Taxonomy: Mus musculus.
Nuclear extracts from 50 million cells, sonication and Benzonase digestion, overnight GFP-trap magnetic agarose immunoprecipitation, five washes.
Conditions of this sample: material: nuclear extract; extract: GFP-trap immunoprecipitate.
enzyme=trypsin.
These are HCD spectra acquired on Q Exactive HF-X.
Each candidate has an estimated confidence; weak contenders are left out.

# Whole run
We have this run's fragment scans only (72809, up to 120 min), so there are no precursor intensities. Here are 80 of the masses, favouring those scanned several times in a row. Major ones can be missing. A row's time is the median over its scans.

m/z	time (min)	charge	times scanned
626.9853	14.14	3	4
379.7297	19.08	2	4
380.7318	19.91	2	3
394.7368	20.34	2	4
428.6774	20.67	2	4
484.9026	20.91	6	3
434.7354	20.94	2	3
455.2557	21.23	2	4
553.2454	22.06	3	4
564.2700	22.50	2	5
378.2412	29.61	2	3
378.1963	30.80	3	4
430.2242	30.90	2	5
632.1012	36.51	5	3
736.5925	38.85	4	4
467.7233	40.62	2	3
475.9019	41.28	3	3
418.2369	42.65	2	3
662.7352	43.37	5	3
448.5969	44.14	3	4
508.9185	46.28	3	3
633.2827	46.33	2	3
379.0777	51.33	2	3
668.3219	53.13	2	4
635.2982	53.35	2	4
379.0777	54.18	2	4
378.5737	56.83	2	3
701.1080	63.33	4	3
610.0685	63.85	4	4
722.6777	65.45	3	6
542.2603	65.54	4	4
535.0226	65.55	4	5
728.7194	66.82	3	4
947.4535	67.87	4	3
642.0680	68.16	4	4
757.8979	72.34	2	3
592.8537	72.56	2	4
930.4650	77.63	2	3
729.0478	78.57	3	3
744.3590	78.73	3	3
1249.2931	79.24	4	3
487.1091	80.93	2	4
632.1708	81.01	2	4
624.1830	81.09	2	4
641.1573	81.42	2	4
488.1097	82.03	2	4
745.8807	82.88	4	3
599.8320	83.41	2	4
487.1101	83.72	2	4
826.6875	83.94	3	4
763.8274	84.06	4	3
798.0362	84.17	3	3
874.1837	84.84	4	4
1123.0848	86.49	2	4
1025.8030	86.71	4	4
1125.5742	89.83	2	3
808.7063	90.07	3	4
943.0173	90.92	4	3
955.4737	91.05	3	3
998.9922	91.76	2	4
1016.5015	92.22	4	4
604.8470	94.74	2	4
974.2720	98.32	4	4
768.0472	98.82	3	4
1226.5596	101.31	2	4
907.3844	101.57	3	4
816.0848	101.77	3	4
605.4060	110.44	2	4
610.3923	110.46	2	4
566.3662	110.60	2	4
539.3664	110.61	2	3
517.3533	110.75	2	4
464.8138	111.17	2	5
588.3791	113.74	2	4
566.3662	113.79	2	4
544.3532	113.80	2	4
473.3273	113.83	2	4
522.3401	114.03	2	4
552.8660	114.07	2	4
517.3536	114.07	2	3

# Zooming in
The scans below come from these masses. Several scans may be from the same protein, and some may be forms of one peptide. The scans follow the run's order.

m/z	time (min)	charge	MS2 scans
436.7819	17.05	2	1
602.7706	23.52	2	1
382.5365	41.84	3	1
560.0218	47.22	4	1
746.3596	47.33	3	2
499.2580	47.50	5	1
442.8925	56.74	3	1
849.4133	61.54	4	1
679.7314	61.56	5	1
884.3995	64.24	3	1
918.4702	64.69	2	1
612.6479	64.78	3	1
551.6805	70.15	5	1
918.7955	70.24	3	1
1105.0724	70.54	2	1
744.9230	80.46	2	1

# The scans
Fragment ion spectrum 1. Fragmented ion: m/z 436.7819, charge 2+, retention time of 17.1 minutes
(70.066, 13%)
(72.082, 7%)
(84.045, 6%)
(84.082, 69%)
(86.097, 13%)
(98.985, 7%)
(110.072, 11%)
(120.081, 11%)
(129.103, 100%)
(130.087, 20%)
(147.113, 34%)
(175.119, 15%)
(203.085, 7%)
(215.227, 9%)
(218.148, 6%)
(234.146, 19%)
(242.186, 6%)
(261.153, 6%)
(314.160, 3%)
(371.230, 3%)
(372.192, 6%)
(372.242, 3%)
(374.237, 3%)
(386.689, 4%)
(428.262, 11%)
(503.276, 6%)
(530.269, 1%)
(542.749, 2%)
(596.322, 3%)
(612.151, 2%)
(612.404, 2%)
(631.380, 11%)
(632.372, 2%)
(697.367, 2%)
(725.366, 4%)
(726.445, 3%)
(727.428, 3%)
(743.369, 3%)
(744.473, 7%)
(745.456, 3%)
ID: KLKEINK, 75% / KIKELNK, 25%
Fragment annotation (best match):
84.05 → immonium E-H2O
84.08 → immonium K-NH3
86.10 → immonium L/I
129.10 → y1-H2O
130.09 → y1-NH3
147.11 → y1
242.19 → b2
261.15 → y2
374.24 → y3
428.26 → parent-NH3^2
503.28 → y4
612.40 → b5
631.38 → y5
726.45 → b6
727.43 → y6-NH3
744.47 → y6

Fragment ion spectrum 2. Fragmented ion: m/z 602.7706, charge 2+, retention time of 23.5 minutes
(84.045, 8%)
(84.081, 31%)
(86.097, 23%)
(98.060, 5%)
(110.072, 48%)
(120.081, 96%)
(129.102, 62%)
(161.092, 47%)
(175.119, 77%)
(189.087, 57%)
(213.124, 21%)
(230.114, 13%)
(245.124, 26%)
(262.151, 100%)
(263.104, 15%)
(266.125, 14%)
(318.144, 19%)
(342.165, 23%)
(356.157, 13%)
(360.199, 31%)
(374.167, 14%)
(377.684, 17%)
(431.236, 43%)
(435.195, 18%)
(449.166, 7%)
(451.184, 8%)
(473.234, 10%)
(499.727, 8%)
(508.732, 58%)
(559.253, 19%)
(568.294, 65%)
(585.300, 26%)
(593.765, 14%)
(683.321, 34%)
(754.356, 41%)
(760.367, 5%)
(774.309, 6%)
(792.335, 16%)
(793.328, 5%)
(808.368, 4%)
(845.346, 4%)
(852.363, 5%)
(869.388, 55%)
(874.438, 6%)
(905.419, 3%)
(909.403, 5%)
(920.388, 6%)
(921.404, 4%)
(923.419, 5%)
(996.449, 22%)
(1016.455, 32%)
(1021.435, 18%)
ID: STFDADHAGQR, 99%
Fragment annotation:
84.05 → immonium Q-NH3
110.07 → immonium H
120.08 → immonium F
161.09 → a2
175.12 → y1
189.09 → b2
263.10 → FD internal
266.13 → HAG internal
318.14 → b3-H2O
342.17 → y6^2
360.20 → y3
377.68 → y7^2
431.24 → y4
435.20 → y8^2
449.17 → FDAD internal
451.18 → b4
499.73 → y9-H2O^2
508.73 → y9^2
559.25 → y10^2
568.29 → y5
593.77 → parent-H2O^2
683.32 → y6
754.36 → y7
774.31 → b7
845.35 → b8
852.36 → y8-NH3
869.39 → y8
1016.46 → y9

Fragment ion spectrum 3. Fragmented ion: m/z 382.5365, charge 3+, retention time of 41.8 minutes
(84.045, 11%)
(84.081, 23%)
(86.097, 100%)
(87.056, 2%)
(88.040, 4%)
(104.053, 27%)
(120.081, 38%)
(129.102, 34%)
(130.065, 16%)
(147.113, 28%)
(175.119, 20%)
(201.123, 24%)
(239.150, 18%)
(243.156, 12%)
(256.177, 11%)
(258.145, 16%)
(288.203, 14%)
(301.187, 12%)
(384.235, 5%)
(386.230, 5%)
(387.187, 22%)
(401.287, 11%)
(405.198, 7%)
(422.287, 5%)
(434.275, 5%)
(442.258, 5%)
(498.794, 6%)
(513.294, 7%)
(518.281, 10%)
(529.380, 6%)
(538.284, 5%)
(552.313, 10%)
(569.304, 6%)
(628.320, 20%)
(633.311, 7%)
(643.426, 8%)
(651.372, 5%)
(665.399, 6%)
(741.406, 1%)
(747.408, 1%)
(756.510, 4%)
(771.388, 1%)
ID: VRWADLEEK, 99%
Fragment annotation:
84.05 → immonium E-H2O
84.08 → immonium K-NH3
86.10 → immonium L/I
88.04 → immonium D
120.08 → b2-NH3^2
129.10 → y1-H2O
147.11 → y1
239.15 → b2-NH3
256.18 → b2
258.15 → y2-H2O
387.19 → y3-H2O
405.20 → y3
442.26 → b3
513.29 → b4
518.28 → y4
628.32 → b5
633.31 → y5
741.41 → b6

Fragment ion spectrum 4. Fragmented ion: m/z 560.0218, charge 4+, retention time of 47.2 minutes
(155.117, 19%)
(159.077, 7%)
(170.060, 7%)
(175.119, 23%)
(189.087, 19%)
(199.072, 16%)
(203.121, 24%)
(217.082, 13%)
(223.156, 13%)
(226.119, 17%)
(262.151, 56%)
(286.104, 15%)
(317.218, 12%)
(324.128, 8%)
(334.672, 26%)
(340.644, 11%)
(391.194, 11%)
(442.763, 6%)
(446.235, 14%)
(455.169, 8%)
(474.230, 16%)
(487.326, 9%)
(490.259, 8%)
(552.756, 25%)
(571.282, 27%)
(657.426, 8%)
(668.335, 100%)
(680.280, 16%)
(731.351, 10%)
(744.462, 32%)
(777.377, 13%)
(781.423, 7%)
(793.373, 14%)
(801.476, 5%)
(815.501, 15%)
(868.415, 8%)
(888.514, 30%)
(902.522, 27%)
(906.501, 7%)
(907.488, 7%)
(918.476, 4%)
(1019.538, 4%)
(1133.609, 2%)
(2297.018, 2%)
ID: LKDFGSEPQMADHLPPPDSR, 90%
Fragment annotation:
175.12 → y1
262.15 → y2
324.13 → ADH internal
334.67 → y6^2
455.17 → MADH internal
474.23 → y4
571.28 → y5
668.34 → y6
680.28 → PQMADH internal
777.38 → b7
781.42 → y7
918.48 → y8

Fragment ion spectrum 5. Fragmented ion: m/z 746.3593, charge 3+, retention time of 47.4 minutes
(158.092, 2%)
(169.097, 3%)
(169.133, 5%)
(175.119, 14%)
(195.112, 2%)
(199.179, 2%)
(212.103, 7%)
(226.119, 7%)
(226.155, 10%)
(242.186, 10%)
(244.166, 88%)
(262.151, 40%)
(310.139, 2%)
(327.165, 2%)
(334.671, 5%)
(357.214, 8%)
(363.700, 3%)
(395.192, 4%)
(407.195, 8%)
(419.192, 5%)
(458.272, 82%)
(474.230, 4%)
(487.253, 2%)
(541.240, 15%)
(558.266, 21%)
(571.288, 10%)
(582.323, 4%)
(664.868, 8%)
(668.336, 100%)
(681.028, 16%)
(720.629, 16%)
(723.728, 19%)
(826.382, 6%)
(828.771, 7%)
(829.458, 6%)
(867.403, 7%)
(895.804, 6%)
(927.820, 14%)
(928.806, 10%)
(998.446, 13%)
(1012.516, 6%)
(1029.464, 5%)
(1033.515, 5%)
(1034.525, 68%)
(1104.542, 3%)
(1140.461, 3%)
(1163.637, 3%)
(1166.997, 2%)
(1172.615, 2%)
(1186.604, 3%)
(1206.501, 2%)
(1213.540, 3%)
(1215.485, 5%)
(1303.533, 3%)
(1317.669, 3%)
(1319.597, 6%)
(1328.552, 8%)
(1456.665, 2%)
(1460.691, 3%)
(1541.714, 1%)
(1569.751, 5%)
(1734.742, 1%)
Same neutral mass as scan 4, in a different charge state and at about the same time. Recurring here: that scan's y1, y2, y4, y5, y6 and y6^2.
ID: LKDFGSEPQMADHLPPPDSR, 99%
Fragment annotation:
158.09 → y1-NH3
175.12 → y1
242.19 → b2
262.15 → y2
310.14 → PPD internal
334.67 → y6^2
357.21 → b3
407.20 → PPPD internal
474.23 → y4
487.25 → b4-NH3
558.27 → b10-H2O^2
571.29 → y5
668.34 → y6
867.40 → y16^2
998.45 → y18^2
1033.52 → y9
1104.54 → y10
1319.60 → b12
1456.67 → b13
1460.69 → y13
1569.75 → b14

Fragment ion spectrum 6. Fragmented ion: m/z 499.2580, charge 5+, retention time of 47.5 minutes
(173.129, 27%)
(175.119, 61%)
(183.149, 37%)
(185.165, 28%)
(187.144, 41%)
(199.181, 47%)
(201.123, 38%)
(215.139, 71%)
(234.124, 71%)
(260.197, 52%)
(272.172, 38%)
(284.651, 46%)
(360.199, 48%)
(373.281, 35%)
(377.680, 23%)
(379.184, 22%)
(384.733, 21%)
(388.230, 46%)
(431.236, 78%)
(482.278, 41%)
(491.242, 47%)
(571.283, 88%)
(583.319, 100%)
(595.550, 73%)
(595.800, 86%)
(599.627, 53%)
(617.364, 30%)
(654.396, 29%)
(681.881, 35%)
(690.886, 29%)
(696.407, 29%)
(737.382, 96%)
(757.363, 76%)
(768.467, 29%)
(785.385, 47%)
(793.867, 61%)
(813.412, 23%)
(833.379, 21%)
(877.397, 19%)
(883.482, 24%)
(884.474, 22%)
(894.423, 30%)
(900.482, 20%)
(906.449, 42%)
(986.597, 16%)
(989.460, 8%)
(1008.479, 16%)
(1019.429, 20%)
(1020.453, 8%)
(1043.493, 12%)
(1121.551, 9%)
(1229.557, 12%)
Compared with scan 2, the neutral mass is about 1287.73 Da heavier. Recurring here: scan 2's y1, y3, y4 and y7^2.
ID: ITLRPDPLPERSTFDADHAGQR, 90%
Fragment annotation:
175.12 → y1
187.14 → a2
215.14 → b2
284.65 → y5^2
360.20 → y3
377.68 → y7^2
388.23 → b7-H2O^2
431.24 → y4
571.28 → PERST internal
599.63 → y16^3
696.41 → b6
793.87 → y14^2

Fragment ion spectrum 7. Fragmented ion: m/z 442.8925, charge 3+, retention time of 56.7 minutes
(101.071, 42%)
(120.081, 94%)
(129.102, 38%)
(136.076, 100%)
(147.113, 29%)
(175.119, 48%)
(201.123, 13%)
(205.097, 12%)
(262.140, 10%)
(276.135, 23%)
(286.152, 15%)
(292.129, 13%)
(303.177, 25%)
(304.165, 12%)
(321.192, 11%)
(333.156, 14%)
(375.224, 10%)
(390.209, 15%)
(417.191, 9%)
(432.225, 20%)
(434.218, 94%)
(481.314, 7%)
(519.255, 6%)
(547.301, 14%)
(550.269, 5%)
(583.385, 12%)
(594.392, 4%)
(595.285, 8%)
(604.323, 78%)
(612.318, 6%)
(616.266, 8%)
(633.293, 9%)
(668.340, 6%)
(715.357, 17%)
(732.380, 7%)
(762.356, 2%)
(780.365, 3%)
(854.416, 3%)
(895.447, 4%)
ID: VGFQYQGIMQR, 99%
Fragment annotation:
101.07 → immonium Q
120.08 → immonium F
129.10 → a2
136.08 → immonium Y
175.12 → y1
205.10 → GF internal
276.14 → FQ internal
286.15 → b3-H2O
292.13 → QY internal
303.18 → y2
304.17 → b3
333.16 → GFQ internal
417.19 → y3-NH3
432.23 → b4
434.22 → y3
547.30 → y4
595.29 → b5
604.32 → y5
715.36 → y6-NH3
732.38 → y6
762.36 → b7-H2O
780.37 → b7
895.45 → y7
Probably mixed in: KLLDLLNEGSAR, charge 3, m/z 443.59; its peaks: y4 390.21, y5 519.26, b5 583.39, y6 633.29

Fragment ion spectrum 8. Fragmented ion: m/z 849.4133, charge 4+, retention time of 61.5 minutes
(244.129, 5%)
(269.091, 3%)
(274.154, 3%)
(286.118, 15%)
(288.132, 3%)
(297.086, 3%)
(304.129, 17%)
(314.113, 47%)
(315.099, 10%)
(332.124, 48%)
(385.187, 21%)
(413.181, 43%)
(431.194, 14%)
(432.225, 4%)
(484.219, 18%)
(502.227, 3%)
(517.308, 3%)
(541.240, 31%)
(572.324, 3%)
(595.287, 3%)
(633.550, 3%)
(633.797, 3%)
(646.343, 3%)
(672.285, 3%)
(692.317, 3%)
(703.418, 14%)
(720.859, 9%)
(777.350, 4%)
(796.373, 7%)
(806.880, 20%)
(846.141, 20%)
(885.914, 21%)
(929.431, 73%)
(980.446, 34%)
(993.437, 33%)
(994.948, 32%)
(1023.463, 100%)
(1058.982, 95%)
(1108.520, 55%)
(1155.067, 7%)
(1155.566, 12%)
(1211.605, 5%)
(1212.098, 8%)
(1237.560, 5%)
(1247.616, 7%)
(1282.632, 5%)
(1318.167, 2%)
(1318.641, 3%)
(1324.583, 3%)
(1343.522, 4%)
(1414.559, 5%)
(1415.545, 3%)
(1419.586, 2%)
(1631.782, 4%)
ID: VGSMEGGAAAAALTADDFKPLGVGLSHSENHQEK, 60%
Fragment annotation:
244.13 → b3
1155.07 → y21^2
1155.57 → y21^2+i
1211.61 → y22^2
1212.10 → y22^2+i
1282.63 → y24^2
1318.17 → y25^2
1631.78 → y15

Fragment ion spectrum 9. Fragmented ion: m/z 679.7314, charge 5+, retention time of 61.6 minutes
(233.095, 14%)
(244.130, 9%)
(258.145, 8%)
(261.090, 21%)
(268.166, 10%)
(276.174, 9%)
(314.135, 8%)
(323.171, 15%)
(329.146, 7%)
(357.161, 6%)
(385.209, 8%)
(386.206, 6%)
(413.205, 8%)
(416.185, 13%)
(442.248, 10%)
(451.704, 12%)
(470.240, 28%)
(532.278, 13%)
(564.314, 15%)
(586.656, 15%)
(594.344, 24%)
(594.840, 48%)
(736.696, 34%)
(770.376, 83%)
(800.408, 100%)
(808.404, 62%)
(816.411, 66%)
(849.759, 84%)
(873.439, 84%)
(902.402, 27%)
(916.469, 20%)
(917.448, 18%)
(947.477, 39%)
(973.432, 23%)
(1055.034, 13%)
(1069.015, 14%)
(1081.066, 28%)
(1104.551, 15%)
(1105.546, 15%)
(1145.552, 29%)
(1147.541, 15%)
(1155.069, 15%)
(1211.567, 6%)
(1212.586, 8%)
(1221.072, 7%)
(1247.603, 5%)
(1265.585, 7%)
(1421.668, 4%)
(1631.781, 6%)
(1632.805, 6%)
ID: VGSMEGGAAAAALTADDFKPLGVGLSHSENHQEK, 90%
Fragment annotation:
244.13 → b3
258.15 → y2-H2O
268.17 → PLG internal
357.16 → b4-H2O
386.21 → y3-H2O
736.70 → y20^3
770.38 → y21^3
816.41 → y15^2
902.40 → b11
973.43 → b12
1069.02 → y19^2
1104.55 → y20^2
1155.07 → y21^2
1265.59 → y11
1421.67 → y13

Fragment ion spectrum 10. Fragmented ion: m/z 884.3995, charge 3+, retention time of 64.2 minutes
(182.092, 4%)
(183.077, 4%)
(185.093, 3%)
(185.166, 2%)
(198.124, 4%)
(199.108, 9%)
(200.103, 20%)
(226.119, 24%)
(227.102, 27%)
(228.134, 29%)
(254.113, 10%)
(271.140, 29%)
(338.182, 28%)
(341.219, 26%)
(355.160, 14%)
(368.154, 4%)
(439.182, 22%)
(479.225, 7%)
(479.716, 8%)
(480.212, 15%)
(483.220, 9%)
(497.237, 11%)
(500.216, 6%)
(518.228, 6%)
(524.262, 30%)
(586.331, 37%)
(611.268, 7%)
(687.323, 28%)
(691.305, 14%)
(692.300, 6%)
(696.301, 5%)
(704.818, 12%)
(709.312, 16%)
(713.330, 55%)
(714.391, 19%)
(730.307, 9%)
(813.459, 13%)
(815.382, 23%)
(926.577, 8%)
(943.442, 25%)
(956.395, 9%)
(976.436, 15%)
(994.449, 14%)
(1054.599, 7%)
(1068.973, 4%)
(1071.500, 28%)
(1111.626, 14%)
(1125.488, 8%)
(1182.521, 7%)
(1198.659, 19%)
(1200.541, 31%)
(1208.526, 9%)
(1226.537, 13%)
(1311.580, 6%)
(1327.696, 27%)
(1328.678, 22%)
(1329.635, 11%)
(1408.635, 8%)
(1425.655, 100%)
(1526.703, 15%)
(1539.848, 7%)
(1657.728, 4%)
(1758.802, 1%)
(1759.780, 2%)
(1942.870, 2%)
ID: QAAPEPDPSTMTPQEQQQYWYR, 99%
Fragment annotation:
182.09 → b2-H2O
183.08 → b2-NH3
185.09 → PS internal
198.12 → PQ-CO internal
199.11 → TP internal
200.10 → b2
226.12 → PQ internal
227.10 → PE internal
254.11 → b3-NH3
271.14 → b3
338.18 → y2
355.16 → PQE internal
439.18 → PEPD internal
479.23 → b5-H2O
480.21 → b5-NH3
483.22 → PQEQ internal
497.24 → b5
518.23 → PSTMT internal
524.26 → y3
687.32 → y4
691.31 → b7-H2O
704.82 → y10-NH3^2
709.31 → b7
713.33 → y10^2
815.38 → y5
943.44 → y6
976.44 → b10-H2O
994.45 → b10
1068.97 → y17-H2O^2
1071.50 → y7
1125.49 → b11
1200.54 → y8
1208.53 → b12-H2O
1226.54 → b12
1311.58 → y9-NH3
1408.64 → y10-NH3
1425.66 → y10
1526.70 → y11
1758.80 → y13
1942.87 → y15

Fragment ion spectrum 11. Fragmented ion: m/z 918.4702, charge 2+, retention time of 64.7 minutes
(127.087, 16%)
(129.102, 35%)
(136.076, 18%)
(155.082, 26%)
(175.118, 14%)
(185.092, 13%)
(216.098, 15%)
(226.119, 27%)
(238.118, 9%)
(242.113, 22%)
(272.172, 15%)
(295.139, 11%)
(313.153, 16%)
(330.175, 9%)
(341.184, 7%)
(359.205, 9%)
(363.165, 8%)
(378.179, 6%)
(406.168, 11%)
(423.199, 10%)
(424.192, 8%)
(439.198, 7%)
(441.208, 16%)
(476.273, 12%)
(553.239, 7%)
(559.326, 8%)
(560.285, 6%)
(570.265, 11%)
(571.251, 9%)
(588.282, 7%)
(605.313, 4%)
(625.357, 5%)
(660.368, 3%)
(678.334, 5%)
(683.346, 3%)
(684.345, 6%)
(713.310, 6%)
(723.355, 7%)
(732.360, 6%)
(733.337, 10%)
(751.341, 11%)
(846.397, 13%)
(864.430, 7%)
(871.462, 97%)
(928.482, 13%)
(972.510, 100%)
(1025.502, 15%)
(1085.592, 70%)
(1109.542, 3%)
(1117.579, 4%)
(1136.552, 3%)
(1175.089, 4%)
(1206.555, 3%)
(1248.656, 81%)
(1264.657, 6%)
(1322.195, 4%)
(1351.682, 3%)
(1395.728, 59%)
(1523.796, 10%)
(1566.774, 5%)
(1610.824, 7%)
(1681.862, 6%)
ID: GPASQFYITPNTSLSPR, 99%
Fragment annotation:
127.09 → a2
136.08 → immonium Y
155.08 → b2
175.12 → y1
185.09 → SP internal
216.10 → SQ internal
226.12 → b3
272.17 → y2
295.14 → b4-H2O
313.15 → b4
359.21 → y3
363.17 → SQF internal
423.20 → b5-H2O
439.20 → QFY internal
441.21 → b5
559.33 → y5
560.29 → a6
570.27 → b6-H2O
571.25 → b6-NH3
588.28 → b6
660.37 → y6
733.34 → b7-H2O
751.34 → b7
864.43 → b8
871.46 → y8
972.51 → y9
1085.59 → y10
1248.66 → y11
1395.73 → y12
1523.80 → y13
1610.82 → y14
1681.86 → y15

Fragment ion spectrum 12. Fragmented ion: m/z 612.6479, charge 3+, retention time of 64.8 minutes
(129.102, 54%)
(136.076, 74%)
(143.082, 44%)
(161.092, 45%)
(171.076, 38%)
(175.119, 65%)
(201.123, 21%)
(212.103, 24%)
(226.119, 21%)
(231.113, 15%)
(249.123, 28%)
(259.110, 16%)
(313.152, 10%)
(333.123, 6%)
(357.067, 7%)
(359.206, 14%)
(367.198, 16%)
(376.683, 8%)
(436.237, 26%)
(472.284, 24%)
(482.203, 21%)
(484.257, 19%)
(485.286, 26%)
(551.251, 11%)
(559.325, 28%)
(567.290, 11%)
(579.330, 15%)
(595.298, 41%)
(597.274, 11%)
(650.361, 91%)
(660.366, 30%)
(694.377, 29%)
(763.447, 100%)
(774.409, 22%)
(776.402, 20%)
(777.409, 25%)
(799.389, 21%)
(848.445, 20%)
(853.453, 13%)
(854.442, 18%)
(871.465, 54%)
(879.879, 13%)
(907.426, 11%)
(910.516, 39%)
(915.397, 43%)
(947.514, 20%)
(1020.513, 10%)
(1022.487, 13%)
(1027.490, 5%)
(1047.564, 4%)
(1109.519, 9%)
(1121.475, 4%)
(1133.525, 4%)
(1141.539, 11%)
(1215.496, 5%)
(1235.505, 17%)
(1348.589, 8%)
Same neutral mass as scan 11, in a different charge state and at about the same time. Recurring here: that scan's b3, b4, y1, y3, y5, y6 and y8.
ID: GPASQFYITPNTSLSPR, 99%
Fragment annotation:
136.08 → immonium Y
175.12 → y1
226.12 → b3
313.15 → b4
359.21 → y3
436.24 → y8^2
472.28 → y4
559.33 → y5
660.37 → y6
774.41 → y7
853.45 → y8-H2O
854.44 → y8-NH3
871.47 → y8

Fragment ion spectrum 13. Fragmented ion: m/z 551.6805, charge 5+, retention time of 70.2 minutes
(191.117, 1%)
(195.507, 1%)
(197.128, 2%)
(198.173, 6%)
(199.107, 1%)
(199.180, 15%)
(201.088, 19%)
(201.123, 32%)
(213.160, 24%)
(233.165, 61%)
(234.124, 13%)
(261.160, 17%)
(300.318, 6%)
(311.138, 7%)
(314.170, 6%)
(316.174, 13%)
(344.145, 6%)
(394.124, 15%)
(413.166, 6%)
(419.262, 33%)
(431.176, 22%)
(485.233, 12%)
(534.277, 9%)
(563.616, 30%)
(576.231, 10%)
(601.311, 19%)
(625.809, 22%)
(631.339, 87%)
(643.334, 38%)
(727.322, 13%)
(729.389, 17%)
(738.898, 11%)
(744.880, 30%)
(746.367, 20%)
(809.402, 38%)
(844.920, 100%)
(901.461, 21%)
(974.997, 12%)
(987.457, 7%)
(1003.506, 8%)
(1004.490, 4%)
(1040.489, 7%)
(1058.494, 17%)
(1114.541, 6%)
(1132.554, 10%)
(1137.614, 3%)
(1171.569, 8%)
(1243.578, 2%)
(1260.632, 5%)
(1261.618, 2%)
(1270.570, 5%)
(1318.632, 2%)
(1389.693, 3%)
ID: VLSLDDYFIAEVEKEEKDPDSGKK, 99%
Fragment annotation:
201.09 → AE internal
201.12 → LS internal
213.16 → b2
233.17 → FI-CO internal
261.16 → FI internal
311.14 → YF internal
314.17 → IAE internal
316.17 → y6^2
344.15 → LDD internal
394.12 → DDY internal
419.26 → y4
431.18 → SLDD internal
485.23 → PDSGK internal
563.62 → y15^3
601.31 → y16^3
631.34 → y6
643.33 → b6
744.88 → y13^2
746.37 → y7
809.40 → y14^2
844.92 → y15^2
901.46 → y16^2
975.00 → y17^2
1003.51 → y9
1114.54 → y10-H2O
1132.55 → y10
1260.63 → y11
1389.69 → y12

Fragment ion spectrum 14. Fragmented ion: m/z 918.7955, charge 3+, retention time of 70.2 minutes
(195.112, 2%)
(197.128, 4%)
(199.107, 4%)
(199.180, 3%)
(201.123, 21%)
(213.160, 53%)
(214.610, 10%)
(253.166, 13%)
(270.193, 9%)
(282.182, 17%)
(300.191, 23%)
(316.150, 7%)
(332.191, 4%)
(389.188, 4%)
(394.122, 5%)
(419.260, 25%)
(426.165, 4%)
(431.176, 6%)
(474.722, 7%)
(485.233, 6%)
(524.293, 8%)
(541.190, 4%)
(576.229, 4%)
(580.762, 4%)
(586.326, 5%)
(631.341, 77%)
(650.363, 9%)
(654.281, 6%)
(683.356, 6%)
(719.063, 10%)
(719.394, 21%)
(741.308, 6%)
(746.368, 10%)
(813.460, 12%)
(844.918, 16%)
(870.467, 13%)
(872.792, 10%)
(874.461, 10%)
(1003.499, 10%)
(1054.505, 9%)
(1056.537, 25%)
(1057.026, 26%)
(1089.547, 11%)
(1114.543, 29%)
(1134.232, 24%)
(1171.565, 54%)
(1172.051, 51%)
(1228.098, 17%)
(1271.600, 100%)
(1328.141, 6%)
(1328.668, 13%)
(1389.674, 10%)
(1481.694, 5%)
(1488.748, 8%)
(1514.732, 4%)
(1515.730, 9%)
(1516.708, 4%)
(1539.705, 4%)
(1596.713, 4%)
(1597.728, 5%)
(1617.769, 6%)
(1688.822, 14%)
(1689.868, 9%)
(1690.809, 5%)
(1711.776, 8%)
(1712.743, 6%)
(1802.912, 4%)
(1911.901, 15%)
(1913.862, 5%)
The same neutral mass as scan 13, in a different charge state and at about the same time. The peaks in common include scan 13's b2, y4, y6, y7, y9, y12 and y15^2.
ID: VLSLDDYFIAEVEKEEKDPDSGKK, 99%
Fragment annotation:
201.12 → LS internal
213.16 → b2
282.18 → b3-H2O
300.19 → b3
316.15 → SLD internal
394.12 → DDY internal
419.26 → y4
426.17 → DYF internal
431.18 → SLDD internal
485.23 → PDSGK internal
541.19 → DDYF internal
631.34 → y6
746.37 → y7
844.92 → y15^2
874.46 → y8
1003.50 → y9
1056.54 → y18^2
1114.54 → y10-H2O
1171.57 → y20^2
1228.10 → y21^2
1271.60 → y22^2
1328.14 → y23^2
1389.67 → y12
1488.75 → y13
1617.77 → y14
1688.82 → y15

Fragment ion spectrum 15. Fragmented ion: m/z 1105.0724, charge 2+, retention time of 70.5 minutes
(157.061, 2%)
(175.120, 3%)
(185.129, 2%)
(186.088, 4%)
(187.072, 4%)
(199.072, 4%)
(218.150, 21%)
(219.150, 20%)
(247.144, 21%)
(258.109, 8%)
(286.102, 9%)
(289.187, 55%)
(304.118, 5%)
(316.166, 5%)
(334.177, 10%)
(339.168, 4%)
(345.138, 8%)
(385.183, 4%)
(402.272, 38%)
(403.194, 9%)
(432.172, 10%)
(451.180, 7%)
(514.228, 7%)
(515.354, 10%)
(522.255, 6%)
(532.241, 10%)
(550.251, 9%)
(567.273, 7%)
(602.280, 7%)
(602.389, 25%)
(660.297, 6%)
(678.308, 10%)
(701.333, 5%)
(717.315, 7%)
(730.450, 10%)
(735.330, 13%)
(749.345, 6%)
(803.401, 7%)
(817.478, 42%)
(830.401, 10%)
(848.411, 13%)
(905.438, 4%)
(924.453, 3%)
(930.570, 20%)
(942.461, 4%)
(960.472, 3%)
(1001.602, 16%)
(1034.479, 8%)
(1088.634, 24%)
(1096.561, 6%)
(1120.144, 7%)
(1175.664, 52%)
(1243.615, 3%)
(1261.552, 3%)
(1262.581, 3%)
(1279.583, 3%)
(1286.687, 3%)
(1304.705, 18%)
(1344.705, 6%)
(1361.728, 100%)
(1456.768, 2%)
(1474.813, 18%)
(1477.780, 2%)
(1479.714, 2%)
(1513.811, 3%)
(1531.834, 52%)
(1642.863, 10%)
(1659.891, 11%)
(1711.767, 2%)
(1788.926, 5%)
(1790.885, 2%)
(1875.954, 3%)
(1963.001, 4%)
ID: VFSSEQGLGESSALSQSIIAAK, 99%
Fragment annotation:
185.13 → AL internal
186.09 → QG internal
187.07 → GE internal
218.15 → y2
219.15 → a2
247.14 → b2
258.11 → EQ internal
289.19 → y3
316.17 → b3-H2O
334.18 → b3
345.14 → SEQ internal
402.27 → y4
403.19 → b4-H2O
432.17 → SSEQ internal
451.18 → FSSE internal
515.35 → y5
522.26 → a5
532.24 → b5-H2O
550.25 → b5
602.39 → y6
660.30 → b6-H2O
678.31 → b6
717.32 → b7-H2O
730.45 → y7
735.33 → b7
817.48 → y8
830.40 → b8-H2O
848.41 → b8
905.44 → b9
930.57 → y9
1001.60 → y10
1034.48 → b10
1088.63 → y11
1096.56 → parent-NH3^2
1175.66 → y12
1279.58 → b13
1286.69 → y13-H2O
1304.71 → y13
1344.71 → y14-NH3
1361.73 → y14
1474.81 → y15
1513.81 → y16-H2O
1531.83 → y16
1642.86 → y17-NH3
1659.89 → y17
1788.93 → y18
1875.95 → y19
1963.00 → y20

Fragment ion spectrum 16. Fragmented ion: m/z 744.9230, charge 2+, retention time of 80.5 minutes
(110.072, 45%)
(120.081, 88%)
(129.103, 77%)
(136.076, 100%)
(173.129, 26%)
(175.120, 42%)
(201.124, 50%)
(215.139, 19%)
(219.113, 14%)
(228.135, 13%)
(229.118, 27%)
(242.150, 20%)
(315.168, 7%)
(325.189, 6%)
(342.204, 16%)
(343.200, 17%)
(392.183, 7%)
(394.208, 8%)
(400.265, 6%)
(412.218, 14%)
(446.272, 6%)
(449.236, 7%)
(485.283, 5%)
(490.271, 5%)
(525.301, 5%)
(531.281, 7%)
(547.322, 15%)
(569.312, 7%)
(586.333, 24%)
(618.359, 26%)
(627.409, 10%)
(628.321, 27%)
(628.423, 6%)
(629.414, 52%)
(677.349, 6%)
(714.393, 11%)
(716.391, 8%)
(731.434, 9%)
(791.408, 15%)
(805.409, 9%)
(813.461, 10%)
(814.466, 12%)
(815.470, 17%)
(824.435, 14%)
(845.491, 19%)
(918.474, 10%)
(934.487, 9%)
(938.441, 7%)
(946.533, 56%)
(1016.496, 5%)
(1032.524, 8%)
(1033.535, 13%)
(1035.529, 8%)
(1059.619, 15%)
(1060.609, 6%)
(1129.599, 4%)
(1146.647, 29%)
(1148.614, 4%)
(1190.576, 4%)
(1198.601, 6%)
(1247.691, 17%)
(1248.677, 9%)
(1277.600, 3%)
ID: GALTSITNLATSLAR, 99%
Fragment annotation:
175.12 → y1
242.15 → b3
325.19 → b4-H2O
343.20 → b4
412.22 → b5-H2O
446.27 → y4
525.30 → b6-H2O
547.32 → y5
618.36 → y6
731.43 → y7
845.49 → y8
946.53 → y9
1059.62 → y10
1146.65 → y11
1247.69 → y12

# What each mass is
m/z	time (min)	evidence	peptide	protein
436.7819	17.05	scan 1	KLKEINK (I or L uncertain)	Ylpm1 (or a close relative)
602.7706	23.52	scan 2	STFDADHAGQR	Ylpm1
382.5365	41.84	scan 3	VRWADLEEK	Ylpm1
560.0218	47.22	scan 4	LKDFGSEPQMADHLPPPDSR	Ylpm1
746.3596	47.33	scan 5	LKDFGSEPQMADHLPPPDSR	Ylpm1
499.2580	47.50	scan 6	ITLRPDPLPERSTFDADHAGQR	Ylpm1
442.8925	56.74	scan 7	VGFQYQGIMQR	Ylpm1
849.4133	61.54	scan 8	VGSMEGGAAAAALTADDFKPLGVGLSHSENHQEK (uncertain)	Ylpm1, if the peptide is right
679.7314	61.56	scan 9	VGSMEGGAAAAALTADDFKPLGVGLSHSENHQEK	Ylpm1
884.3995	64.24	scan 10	QAAPEPDPSTMTPQEQQQYWYR	Ylpm1
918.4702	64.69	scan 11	GPASQFYITPNTSLSPR	Ylpm1
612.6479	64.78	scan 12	GPASQFYITPNTSLSPR	Ylpm1
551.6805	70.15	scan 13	VLSLDDYFIAEVEKEEKDPDSGKK	Ylpm1
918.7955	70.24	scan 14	VLSLDDYFIAEVEKEEKDPDSGKK	Ylpm1
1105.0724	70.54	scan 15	VFSSEQGLGESSALSQSIIAAK	Ylpm1
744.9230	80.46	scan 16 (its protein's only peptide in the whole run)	GALTSITNLATSLAR	Vps13b (rests on one peptide)

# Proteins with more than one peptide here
- Scans 1, 2, 3, 4, 5, 6, 7, 9, 10, 11, 12, 13, 14 and 15: 11 peptides of YLP motif-containing protein 1 (Ylpm1, D3YWX2). These scans cover residues 276-297, 409-419, 709-730, 810-826, 961-994, 1471-1490, 1657-1678, 1861-1884, 1969-1975 and 2092-2100 of its 2139 residues. 1 of the peptides could also come from a close relative. Scan 8 may belong here too.